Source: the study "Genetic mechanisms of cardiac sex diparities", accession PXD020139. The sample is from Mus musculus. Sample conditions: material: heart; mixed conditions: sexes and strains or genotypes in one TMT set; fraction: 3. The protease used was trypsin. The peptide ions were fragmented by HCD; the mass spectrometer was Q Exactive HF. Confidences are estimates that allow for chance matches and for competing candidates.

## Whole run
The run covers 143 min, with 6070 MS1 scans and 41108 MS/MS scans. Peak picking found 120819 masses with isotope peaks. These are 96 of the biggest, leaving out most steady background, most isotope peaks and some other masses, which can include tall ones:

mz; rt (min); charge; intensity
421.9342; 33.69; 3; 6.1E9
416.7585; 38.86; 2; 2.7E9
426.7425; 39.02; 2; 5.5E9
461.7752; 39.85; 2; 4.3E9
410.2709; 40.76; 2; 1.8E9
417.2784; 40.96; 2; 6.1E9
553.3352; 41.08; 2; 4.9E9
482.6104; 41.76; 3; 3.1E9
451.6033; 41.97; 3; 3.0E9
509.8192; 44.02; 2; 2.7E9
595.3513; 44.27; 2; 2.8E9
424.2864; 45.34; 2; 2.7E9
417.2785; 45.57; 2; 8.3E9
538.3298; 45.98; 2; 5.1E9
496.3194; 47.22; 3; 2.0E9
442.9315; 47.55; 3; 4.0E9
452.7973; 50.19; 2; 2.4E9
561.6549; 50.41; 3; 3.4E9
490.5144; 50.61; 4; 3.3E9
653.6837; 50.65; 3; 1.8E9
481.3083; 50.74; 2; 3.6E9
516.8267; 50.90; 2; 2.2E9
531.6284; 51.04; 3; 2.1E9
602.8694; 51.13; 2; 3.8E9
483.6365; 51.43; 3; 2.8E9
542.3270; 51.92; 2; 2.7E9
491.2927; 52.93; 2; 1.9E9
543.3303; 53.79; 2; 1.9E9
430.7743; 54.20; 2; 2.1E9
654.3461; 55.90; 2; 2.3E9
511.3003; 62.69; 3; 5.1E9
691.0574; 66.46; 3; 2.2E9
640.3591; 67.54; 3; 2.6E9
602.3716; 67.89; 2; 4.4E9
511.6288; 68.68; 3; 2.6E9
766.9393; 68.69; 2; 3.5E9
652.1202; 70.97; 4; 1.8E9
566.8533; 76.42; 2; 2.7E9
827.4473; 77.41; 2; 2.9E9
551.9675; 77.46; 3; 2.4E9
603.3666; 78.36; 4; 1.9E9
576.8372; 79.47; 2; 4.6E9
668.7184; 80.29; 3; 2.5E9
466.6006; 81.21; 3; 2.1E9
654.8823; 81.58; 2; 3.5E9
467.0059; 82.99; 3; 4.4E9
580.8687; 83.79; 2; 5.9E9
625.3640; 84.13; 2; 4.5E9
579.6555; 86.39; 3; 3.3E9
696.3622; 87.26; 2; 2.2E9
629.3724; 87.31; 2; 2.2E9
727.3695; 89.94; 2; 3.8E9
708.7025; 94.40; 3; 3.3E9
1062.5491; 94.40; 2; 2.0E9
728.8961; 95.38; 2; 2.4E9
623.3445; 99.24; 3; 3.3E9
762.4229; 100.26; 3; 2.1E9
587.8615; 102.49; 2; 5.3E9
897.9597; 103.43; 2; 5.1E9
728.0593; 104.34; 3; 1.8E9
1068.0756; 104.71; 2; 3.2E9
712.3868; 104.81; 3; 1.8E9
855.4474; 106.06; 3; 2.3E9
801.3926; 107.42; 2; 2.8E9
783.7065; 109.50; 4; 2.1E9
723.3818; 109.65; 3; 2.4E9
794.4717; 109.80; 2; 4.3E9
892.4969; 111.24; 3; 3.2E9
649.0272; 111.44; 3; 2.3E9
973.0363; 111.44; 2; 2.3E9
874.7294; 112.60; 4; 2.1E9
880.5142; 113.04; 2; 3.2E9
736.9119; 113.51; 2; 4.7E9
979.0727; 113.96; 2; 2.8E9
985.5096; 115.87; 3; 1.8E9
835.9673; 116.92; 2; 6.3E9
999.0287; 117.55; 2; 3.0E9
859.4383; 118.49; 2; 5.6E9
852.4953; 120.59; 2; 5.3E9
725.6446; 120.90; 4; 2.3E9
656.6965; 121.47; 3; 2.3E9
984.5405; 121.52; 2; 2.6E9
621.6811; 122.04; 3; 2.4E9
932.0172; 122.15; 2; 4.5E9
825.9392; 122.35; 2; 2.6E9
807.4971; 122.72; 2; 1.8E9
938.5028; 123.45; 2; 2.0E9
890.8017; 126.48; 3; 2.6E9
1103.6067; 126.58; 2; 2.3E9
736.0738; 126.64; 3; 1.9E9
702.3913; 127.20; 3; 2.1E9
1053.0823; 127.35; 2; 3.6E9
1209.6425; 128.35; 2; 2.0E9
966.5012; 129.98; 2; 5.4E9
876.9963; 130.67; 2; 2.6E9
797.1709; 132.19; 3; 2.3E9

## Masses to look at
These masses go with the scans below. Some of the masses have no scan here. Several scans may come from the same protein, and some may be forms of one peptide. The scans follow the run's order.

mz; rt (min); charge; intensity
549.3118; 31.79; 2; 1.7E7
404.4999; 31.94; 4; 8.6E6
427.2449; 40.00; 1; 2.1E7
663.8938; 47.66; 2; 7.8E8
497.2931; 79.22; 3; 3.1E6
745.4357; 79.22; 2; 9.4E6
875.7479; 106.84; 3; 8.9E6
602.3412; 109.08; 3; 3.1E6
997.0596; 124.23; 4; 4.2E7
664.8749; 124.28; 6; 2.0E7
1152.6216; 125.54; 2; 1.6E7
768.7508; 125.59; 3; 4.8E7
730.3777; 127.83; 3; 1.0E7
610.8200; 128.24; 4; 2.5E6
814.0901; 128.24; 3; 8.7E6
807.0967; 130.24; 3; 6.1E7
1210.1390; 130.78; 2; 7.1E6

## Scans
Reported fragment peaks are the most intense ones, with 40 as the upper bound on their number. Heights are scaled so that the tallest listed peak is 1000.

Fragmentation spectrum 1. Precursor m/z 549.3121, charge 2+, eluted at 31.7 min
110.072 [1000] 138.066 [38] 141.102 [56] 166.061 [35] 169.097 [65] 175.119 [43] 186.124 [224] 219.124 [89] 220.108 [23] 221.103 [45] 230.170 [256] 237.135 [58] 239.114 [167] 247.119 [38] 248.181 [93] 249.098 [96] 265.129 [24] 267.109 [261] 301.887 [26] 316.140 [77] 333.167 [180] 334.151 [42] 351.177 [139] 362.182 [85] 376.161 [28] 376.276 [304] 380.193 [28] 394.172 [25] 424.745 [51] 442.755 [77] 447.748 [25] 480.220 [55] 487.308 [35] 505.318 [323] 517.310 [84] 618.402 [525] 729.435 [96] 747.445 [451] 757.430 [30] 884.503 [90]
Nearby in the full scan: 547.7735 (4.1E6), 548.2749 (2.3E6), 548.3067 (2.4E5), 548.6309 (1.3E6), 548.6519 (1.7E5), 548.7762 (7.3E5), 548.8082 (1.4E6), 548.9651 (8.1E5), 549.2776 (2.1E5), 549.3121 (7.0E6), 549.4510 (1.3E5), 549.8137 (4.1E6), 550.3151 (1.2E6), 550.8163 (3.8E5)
Sequences that fit:
  NVHELEK[+229.1629] - almost certain
From: Myosin-6 (Myh6, Q02566) (or a close relative)
Annotation: 110.072 = Imm-H, 618.402 = y3, 747.445 = y4, 505.318 = y2, 376.276 = y1, 267.109 = HE internal, 230.170 = cleaved tag, 186.124 = a2, 333.167 = b3-H2O, 239.114 = HE-CO internal, 351.177 = b3, 249.098 = HE-H2O internal, 729.435 = y4-H2O, 884.503 = y5, 362.182 = HEL-H2O internal, 442.755 = y5^2+, 237.135 = VH internal, 480.220 = b4, 334.151 = b3-NH3, 487.308 = y2-H2O, 380.193 = HEL internal

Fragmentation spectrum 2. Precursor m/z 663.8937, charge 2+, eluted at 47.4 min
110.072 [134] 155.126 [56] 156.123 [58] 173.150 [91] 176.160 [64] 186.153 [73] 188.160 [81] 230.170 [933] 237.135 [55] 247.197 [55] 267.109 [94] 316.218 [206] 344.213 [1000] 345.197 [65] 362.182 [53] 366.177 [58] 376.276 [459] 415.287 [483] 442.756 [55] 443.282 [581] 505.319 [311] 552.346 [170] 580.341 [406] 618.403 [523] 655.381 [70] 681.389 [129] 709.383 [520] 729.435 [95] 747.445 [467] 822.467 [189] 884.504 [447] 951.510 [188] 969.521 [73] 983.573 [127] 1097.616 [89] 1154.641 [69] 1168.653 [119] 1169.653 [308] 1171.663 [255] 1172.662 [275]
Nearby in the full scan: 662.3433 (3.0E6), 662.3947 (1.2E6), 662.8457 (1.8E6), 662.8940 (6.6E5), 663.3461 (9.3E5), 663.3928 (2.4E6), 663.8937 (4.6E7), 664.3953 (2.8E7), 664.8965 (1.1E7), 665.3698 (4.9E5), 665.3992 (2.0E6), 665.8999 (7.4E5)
Compared with scan 1, this peptide measures about 229.16 Da heavier. Recurring here: scan 1's y1, y2, y3, y4, y5 and y5^2+. Shifted by that mass: that scan's b3 to 580.341, b4 to 709.383.
Sequences that fit:
  [+229.1629]-NVHELEK[+229.1629] - almost certain
From: Myosin-6 (Myh6, Q02566) (or a close relative)
Annotation: 344.213 = b1, 230.170 = cleaved tag, 443.282 = b2, 618.403 = y3, 709.383 = b4, 415.287 = a2, 747.445 = y4, 376.276 = y1, 884.504 = y5, 580.341 = b3, 505.319 = y2, 316.218 = a1, 822.467 = b5, 951.510 = b6, 552.346 = a3, 110.072 = Imm-H, 681.389 = a4, 983.573 = y6, 729.435 = y4-H2O, 267.109 = HE internal, 655.381 = prec-NH3^2+, 366.177 = VHE internal, 442.756 = y5^2+, 237.135 = VH internal

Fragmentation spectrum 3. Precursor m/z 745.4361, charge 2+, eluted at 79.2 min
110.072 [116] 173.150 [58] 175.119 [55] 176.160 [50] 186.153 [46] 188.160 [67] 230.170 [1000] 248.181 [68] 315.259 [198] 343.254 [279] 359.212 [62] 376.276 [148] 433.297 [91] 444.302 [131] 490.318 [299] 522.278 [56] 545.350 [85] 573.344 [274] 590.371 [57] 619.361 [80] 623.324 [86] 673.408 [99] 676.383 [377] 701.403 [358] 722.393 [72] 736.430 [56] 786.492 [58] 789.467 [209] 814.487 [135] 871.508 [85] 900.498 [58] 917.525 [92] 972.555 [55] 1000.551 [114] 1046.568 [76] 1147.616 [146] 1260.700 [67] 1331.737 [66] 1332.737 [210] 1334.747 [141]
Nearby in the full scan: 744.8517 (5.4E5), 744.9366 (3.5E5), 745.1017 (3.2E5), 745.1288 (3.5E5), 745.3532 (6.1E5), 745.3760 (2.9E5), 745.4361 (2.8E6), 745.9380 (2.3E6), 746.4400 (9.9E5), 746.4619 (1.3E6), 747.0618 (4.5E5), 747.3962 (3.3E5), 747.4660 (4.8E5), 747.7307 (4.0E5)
Sequences that fit:
  [+229.1629]-LTEQLGEGGK[+229.1629] - almost certain
From: Myosin-6 (Myh6, Q02566)
Annotation: 230.170 = cleaved tag, 676.383 = y5, 701.403 = b4, 490.318 = y3, 343.254 = b1, 573.344 = b3, 789.467 = y6, 315.259 = a1, 376.276 = y1, 1147.616 = y9, 814.487 = b5, 444.302 = b2, 1000.551 = b7, 673.408 = a4, 917.525 = y7, 433.297 = y2, 545.350 = a3, 871.508 = b6, 619.361 = y4, 1046.568 = y8, 900.498 = y7-NH3, 786.492 = a5, 736.430 = prec-H2O^2+, 972.555 = a7

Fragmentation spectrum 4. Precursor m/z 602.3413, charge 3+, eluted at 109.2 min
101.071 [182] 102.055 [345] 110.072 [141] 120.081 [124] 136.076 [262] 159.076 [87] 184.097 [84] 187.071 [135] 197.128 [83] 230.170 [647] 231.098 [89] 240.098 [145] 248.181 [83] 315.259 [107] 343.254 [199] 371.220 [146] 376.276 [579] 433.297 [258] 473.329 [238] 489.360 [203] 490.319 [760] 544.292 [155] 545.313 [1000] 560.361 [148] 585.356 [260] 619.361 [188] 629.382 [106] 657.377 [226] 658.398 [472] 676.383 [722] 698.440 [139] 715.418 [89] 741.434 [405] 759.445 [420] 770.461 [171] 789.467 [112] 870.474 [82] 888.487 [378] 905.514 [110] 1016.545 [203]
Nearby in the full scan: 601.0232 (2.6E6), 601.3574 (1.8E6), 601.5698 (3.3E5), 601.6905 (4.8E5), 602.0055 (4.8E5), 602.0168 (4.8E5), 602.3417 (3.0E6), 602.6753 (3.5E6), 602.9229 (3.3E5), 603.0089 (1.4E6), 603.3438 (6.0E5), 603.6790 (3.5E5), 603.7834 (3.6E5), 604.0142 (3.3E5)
Relative to scan 3, this peptide measures about 315.14 Da heavier. Shared peaks include scan 3's b1, y1, y2, y3, y4, y5 and y6. Shifted by that mass: scan 3's b2 to 759.445 (b5 here), b3 to 888.487 (b6 here), b4 to 1016.545 (b7 here).
Sequences that fit:
  [+229.1629]-ISDLTEQLGEGGK[+229.1629] - almost certain
From: Myosin-6 (Myh6, Q02566)
Annotation: 545.313 = b3, 490.319 = y3, 676.383 = y5, 230.170 = cleaved tag, 376.276 = y1, 658.398 = b4, 759.445 = b5, 741.434 = b5-H2O, 888.487 = b6, 102.055 = Imm-E, 433.297 = y2, 1016.545 = b7, 343.254 = b1, 619.361 = y4, 101.071 = Imm-Q, 187.071 = GE internal, 789.467 = y6, 315.259 = a1, 231.098 = TE internal, 159.076 = GE-CO internal, 870.474 = b6-H2O

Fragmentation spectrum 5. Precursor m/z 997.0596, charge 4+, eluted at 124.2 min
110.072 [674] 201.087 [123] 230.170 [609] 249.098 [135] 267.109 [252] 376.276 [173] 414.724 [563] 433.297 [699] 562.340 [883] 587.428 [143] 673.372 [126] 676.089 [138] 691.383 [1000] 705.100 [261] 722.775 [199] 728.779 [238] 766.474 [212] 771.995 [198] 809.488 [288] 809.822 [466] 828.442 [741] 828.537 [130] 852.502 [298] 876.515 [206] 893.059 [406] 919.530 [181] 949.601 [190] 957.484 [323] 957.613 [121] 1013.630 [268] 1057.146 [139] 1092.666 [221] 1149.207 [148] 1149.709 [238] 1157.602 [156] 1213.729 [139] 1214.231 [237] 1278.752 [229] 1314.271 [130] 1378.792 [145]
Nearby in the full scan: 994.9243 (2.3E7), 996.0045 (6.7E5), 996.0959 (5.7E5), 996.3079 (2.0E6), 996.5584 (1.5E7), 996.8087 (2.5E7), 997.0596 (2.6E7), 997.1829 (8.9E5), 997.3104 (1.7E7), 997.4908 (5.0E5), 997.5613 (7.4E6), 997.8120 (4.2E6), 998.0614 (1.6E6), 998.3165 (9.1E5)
Sequences that fit:
  [+229.1629]-K[+229.1629]QLEVEK[+229.1629]LELQSALEEAEASLEHEEGK[+229.1629] at M+2 - almost certain
From: Myosin-6 (Myh6, Q02566)
Annotation: 691.383 = y4, 562.340 = y3, 828.442 = y5, 433.297 = y2, 110.072 = Imm-H, 230.170 = cleaved tag, 414.724 = y5^2+, 809.822 = b15^3+ 13C, 893.059 = b9^2+, 957.484 = y6, 852.502 = b16^3+, 809.488 = b15^3+, 1013.630 = b11^2+, 705.100 = b12^3+, 267.109 = EH internal, 1149.709 = b14^2+ 13C, 728.779 = b13^3+, 1214.231 = b15^2+ 13C, 1092.666 = b13^2+, 766.474 = b14^3+, 771.995 = b7^2+, 949.601 = b10^2+, 376.276 = y1, 1157.602 = y8, 1149.207 = b14^2+, 587.428 = b1, 1057.146 = b12^2+, 1213.729 = b15^2+, 676.089 = b11^3+, 249.098 = EH-H2O internal, 828.537 = b8^2+, 673.372 = y4-H2O, 201.087 = EA internal, 957.613 = b4

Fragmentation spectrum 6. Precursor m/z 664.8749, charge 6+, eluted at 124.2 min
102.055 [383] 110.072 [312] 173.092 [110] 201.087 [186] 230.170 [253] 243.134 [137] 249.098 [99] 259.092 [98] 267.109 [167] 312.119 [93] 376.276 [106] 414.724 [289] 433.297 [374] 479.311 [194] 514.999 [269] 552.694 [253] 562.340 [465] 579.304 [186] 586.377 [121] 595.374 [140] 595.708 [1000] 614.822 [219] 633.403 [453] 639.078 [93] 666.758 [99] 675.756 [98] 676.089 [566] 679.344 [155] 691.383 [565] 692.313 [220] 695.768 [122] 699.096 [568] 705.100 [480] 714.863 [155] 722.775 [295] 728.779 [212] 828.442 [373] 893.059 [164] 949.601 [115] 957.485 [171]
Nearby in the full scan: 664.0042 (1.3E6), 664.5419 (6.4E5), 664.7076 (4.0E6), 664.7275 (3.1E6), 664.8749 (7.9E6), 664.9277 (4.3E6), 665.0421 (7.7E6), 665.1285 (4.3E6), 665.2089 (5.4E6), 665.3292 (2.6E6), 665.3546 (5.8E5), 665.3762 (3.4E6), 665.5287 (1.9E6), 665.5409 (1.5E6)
Sequences that fit:
  [+229.1629]-K[+229.1629]QLEVEK[+229.1629]LELQSALEEAEASLEHEEGK[+229.1629] at M+1 - almost certain
From: Myosin-6 (Myh6, Q02566)
Annotation: 595.708 = b9^3+, 676.089 = b11^3+, 691.383 = y4, 705.100 = b12^3+, 562.340 = y3, 633.403 = b10^3+, 102.055 = Imm-E, 433.297 = y2, 828.442 = y5, 110.072 = Imm-H, 414.724 = y5^2+, 514.999 = b7^3+, 230.170 = cleaved tag, 552.694 = b8^3+, 614.822 = y9^2+, 728.779 = b13^3+, 479.311 = b4^2+, 201.087 = EA internal, 579.304 = y8^2+, 957.485 = y6, 267.109 = EH internal, 893.059 = b9^2+, 679.344 = y10^2+, 714.863 = y11^2+, 243.134 = LE internal, 586.377 = VEK[+229.1629] internal, 949.601 = b10^2+, 173.092 = EA-CO internal, 376.276 = y1, 249.098 = EH-H2O internal, 259.092 = EE internal

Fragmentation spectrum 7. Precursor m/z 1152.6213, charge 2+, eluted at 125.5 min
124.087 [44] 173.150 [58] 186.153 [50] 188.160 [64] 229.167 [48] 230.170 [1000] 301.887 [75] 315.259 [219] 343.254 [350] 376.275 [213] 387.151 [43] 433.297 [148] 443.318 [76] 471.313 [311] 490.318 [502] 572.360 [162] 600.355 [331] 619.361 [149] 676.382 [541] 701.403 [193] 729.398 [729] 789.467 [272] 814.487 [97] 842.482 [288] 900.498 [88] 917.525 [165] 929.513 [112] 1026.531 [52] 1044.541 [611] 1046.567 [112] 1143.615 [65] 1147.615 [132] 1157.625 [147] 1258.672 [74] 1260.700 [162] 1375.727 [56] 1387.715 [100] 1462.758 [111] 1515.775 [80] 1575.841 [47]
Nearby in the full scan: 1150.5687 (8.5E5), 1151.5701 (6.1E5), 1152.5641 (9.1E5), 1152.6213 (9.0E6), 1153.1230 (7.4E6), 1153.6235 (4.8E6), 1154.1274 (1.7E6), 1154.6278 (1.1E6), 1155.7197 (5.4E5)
Against scan 4, the neutral mass is about 499.23 Da heavier. Shared peaks include scan 4's b1, y1, y2, y3, y4, y5 and y6. Shifted by that mass: scan 4's b3 to 1044.541 (b7 here), b4 to 1157.625 (b8 here), b5 to 1258.672 (b9 here), b6 to 1387.715 (b10 here), b7 to 1515.775 (b11 here).
Sequences that fit:
  [+229.1629]-LQEEISDLTEQLGEGGK[+229.1629] - almost certain
From: Myosin-6 (Myh6, Q02566)
Annotation: 230.170 = cleaved tag, 729.398 = b4, 1044.541 = b7, 676.382 = y5, 490.318 = y3, 343.254 = b1, 600.355 = b3, 471.313 = b2, 842.482 = b5, 789.467 = y6, 315.259 = a1, 376.275 = y1, 701.403 = a4, 917.525 = y7, 572.360 = a3, 1260.700 = y10, 619.361 = y4, 433.297 = y2, 1157.625 = b8, 1147.615 = y9, 1046.567 = y8, 929.513 = b6, 1462.758 = y12, 1387.715 = b10, 814.487 = a5, 900.498 = y7-NH3, 1515.775 = b11, 443.318 = a2, 1258.672 = b9, 1143.615 = prec-H2O^2+, 1375.727 = y11, 1026.531 = b7-H2O, 1575.841 = y13, 387.151 = QEE internal

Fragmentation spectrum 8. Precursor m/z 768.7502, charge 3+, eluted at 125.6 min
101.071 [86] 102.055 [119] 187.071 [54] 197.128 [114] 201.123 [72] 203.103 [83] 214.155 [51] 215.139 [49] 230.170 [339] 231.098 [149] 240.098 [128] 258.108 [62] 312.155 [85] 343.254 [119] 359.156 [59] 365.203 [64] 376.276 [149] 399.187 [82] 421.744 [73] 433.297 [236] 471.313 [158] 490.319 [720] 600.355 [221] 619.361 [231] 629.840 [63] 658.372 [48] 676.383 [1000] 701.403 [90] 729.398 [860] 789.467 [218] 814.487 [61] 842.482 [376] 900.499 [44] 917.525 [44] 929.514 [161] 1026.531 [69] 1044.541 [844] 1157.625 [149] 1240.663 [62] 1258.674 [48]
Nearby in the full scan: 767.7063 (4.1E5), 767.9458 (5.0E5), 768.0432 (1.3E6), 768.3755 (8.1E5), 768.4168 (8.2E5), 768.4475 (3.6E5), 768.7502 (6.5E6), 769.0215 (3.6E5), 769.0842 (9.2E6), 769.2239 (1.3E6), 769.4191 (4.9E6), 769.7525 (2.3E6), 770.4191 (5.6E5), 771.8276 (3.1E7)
Same neutral mass as scan 7, in a different charge state and at about the same time. Shared peaks include scan 7's b9, y1, y2, y3, y4, y5, y6 and y7.
Sequences that fit:
  [+229.1629]-LQEEISDLTEQLGEGGK[+229.1629] - almost certain
From: Myosin-6 (Myh6, Q02566)
Annotation: 676.383 = y5, 729.398 = b4, 1044.541 = b7, 490.319 = y3, 842.482 = b5, 230.170 = cleaved tag, 433.297 = y2, 619.361 = y4, 600.355 = b3, 789.467 = y6, 929.514 = b6, 471.313 = b2, 376.276 = y1, 1157.625 = b8, 231.098 = TE internal, 240.098 = QE-H2O internal, 102.055 = Imm-E, 343.254 = b1, 197.128 = LT-H2O internal, 701.403 = a4, 101.071 = Imm-Q, 203.103 = TE-CO internal, 201.123 = IS internal, 1026.531 = b7-H2O, 258.108 = QE internal, 1240.663 = b9-H2O, 814.487 = a5, 359.156 = TEQ internal, 187.071 = GE internal, 215.139 = LT internal, 658.372 = y5-H2O, 1258.674 = b9, 917.525 = y7, 900.499 = y7-NH3

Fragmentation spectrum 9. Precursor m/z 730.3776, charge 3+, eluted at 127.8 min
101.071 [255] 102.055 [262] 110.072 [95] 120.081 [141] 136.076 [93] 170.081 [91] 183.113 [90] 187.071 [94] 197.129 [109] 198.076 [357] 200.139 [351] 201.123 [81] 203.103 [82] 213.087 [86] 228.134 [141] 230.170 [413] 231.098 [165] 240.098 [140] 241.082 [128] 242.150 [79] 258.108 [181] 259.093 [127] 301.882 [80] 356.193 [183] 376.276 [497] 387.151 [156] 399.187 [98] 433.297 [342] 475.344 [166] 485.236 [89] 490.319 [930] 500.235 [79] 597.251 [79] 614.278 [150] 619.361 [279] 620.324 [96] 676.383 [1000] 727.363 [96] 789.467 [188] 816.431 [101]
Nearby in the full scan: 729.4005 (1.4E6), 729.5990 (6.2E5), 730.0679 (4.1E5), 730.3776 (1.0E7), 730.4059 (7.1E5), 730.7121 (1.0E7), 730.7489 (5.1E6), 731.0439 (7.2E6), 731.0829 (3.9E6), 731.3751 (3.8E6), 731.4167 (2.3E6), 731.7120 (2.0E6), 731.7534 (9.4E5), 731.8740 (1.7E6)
Compared with scan 7, this peptide measures about 115.12 Da lighter. Shared peaks include that scan's y1, y2, y3, y4, y5 and y6. Moved by the same mass: scan 7's b1 to 228.134 (b2 here), b2 to 356.193 (b3 here), b3 to 485.236 (b4 here), b4 to 614.278 (b5 here), b5 to 727.363 (b6 here).
Sequences that fit:
  NLQEEISDLTEQLGEGGK[+229.1629] - almost certain
From: Myosin-6 (Myh6, Q02566)
Annotation: 676.383 = y5, 490.319 = y3, 376.276 = y1, 230.170 = cleaved tag, 200.139 = a2, 433.297 = y2, 619.361 = y4, 102.055 = Imm-E, 101.071 = Imm-Q, 789.467 = y6, 356.193 = b3, 258.108 = QE internal, 231.098 = TE internal, 387.151 = QEE internal, 614.278 = b5, 228.134 = b2, 240.098 = QE-H2O internal, 241.082 = EE-H2O internal, 259.093 = EE internal, 727.363 = b6, 187.071 = GE internal, 183.113 = IS-H2O internal, 485.236 = b4, 213.087 = TE-H2O internal, 203.103 = TE-CO internal, 201.123 = IS internal, 597.251 = b5-NH3, 500.235 = LQEE internal, 242.150 = LQ internal

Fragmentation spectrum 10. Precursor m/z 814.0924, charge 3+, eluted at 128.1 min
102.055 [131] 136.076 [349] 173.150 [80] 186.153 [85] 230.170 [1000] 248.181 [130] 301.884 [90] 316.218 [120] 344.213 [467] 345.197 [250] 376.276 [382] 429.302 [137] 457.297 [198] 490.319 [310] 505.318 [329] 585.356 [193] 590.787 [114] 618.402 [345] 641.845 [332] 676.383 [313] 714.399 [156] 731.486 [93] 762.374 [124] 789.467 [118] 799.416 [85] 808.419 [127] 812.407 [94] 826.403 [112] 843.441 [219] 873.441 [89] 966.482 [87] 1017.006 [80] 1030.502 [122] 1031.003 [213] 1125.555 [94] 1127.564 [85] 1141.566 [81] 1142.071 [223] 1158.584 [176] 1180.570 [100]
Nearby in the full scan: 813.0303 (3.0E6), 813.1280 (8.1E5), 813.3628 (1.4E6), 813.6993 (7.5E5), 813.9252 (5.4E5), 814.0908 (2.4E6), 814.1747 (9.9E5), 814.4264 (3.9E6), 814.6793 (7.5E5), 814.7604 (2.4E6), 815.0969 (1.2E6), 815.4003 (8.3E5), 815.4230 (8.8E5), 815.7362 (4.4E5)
Relative to scan 9, the neutral mass is about 251.14 Da heavier. Recurring here: scan 9's y1, y3, y5 and y6.
Sequences that fit:
  [+229.1629]-NLQEEISDLTEQLGEGGK[+229.1629] and a sodium ion in place of a proton (+21.982 Da), position not fixed by the fragments - highly likely
From: Myosin-6 (Myh6, Q02566)
Annotation: 230.170 = cleaved tag, 344.213 = b1, 376.276 = y1, 641.845 = y10^2+, 676.383 = y5, 490.319 = y3, 843.441 = b5, 457.297 = b2, 585.356 = b3, 1158.584 = b8, 714.399 = b4, 429.302 = a2, 102.055 = Imm-E, 808.419 = prec-NH3^3+, 316.218 = a1, 789.467 = y6, 799.416 = y13^2+, 1141.566 = b8-NH3

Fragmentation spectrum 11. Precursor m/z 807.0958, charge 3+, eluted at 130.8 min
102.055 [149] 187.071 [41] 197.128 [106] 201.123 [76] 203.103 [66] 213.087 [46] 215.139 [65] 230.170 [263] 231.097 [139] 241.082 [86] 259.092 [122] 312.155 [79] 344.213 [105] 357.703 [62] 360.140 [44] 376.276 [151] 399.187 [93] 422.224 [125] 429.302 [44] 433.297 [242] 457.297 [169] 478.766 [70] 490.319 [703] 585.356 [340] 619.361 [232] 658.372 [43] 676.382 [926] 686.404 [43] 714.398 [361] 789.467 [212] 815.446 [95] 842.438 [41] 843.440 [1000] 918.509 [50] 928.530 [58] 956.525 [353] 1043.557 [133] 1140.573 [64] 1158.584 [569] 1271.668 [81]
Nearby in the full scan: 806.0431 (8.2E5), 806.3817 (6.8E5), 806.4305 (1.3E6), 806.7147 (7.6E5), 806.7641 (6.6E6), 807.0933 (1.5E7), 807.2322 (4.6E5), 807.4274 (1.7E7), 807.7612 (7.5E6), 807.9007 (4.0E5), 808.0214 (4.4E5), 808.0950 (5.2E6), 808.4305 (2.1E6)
Against scan 9, the neutral mass is about 230.15 Da heavier. Shared peaks include that scan's y1, y2, y3, y4, y5 and y6.
Sequences that fit:
  [+229.1629]-NLQEEISDLTEQ[+0.9840]LGEGGK[+229.1629] - more likely than not
  [+229.1629]-NLQEEISDLTEQLGEGGK[+229.1629] at M+1 - less likely
The 1 Da shift has two readings: isotope or deamidation.
From: Myosin-6 (Myh6, Q02566)
Annotation (first sequence): 843.440 = b5, 676.382 = y5, 490.319 = y3, 1158.584 = b8, 714.398 = b4, 956.525 = b6, 585.356 = b3, 230.170 = cleaved tag, 433.297 = y2, 619.361 = y4, 789.467 = y6, 457.297 = b2, 376.276 = y1, 102.055 = Imm-E, 231.097 = TE internal, 1043.557 = b7, 259.092 = EE internal, 197.128 = LT-H2O internal, 344.213 = b1, 815.446 = a5, 241.082 = EE-H2O internal, 1271.668 = b9, 201.123 = IS internal, 203.103 = TE-CO internal, 215.139 = LT internal, 1140.573 = b8-H2O, 928.530 = a6, 918.509 = y7, 213.087 = TE-H2O internal, 429.302 = a2, 360.140 = TEQ[+0.9840] internal, 658.372 = y5-H2O, 686.404 = a4, 187.071 = GE internal

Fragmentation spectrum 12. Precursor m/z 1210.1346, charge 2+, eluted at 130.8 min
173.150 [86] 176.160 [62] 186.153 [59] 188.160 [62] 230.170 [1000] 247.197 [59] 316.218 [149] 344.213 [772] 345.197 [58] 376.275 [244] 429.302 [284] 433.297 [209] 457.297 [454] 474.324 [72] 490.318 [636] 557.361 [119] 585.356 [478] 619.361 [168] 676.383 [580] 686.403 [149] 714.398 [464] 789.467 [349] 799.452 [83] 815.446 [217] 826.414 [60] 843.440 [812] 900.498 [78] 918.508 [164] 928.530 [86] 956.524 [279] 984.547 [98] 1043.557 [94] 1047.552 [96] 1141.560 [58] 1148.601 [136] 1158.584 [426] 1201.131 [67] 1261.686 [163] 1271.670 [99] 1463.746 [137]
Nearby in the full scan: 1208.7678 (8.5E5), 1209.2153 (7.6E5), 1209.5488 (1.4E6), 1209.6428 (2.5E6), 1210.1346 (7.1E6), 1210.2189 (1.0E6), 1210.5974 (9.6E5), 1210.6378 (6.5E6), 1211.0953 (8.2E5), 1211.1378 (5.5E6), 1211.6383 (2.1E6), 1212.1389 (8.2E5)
Against scan 9, this peptide measures about 230.14 Da heavier. Shared peaks include scan 9's y1, y2, y3, y4, y5 and y6.
Sequences that fit:
  [+229.1629]-NLQEEISDLTEQ[+0.9840]LGEGGK[+229.1629] - almost certain
From: Myosin-6 (Myh6, Q02566)
Annotation: 230.170 = cleaved tag, 843.440 = b5, 344.213 = b1, 490.318 = y3, 676.383 = y5, 585.356 = b3, 714.398 = b4, 457.297 = b2, 1158.584 = b8, 789.467 = y6, 429.302 = a2, 956.524 = b6, 376.275 = y1, 815.446 = a5, 433.297 = y2, 619.361 = y4, 918.508 = y7, 1261.686 = y10, 316.218 = a1, 686.403 = a4, 1463.746 = y12, 1148.601 = y9, 557.361 = a3, 1271.670 = b9, 1047.552 = y8, 1043.557 = b7, 928.530 = a6, 900.498 = y7-H2O, 1201.131 = prec-H2O^2+, 826.414 = b5-NH3, 1141.560 = b8-NH3

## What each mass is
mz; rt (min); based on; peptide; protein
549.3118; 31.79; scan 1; NVHELEK[+229.1629]; Myh6 (or a close relative)
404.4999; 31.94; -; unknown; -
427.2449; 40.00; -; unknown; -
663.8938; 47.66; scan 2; [+229.1629]-NVHELEK[+229.1629]; Myh6 (or a close relative)
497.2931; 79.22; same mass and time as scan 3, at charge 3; [+229.1629]-LTEQLGEGGK[+229.1629]; Myh6
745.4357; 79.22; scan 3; [+229.1629]-LTEQLGEGGK[+229.1629]; Myh6
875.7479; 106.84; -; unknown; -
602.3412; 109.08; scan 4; [+229.1629]-ISDLTEQLGEGGK[+229.1629]; Myh6
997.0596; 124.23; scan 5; [+229.1629]-K[+229.1629]QLEVEK[+229.1629]LELQSALEEAEASLEHEEGK[+229.1629] at M+2; Myh6
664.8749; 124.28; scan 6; [+229.1629]-K[+229.1629]QLEVEK[+229.1629]LELQSALEEAEASLEHEEGK[+229.1629] at M+1; Myh6
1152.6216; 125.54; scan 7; [+229.1629]-LQEEISDLTEQLGEGGK[+229.1629]; Myh6
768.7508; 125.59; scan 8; [+229.1629]-LQEEISDLTEQLGEGGK[+229.1629]; Myh6
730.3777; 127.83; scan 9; NLQEEISDLTEQLGEGGK[+229.1629]; Myh6
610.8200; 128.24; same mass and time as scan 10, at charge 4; [+229.1629]-NLQEEISDLTEQLGEGGK[+229.1629] with a sodium ion in place of a proton (+21.982 Da) (unlocalised); Myh6
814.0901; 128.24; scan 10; [+229.1629]-NLQEEISDLTEQLGEGGK[+229.1629] + a sodium ion in place of a proton (+21.982 Da) (site open); Myh6
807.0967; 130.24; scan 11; [+229.1629]-NLQEEISDLTEQ[+0.9840]LGEGGK[+229.1629] (uncertain); Myh6
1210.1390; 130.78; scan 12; [+229.1629]-NLQEEISDLTEQ[+0.9840]LGEGGK[+229.1629]; Myh6

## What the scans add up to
- Scans 1, 2, 3, 4, 5, 6, 7, 8, 9, 10, 11 and 12: 6 peptides of Myosin-6 (Myh6, Q02566). These scans cover residues 1506-1530 and 1533-1559 of its 1938 residues. 1 of the peptides could also come from a close relative.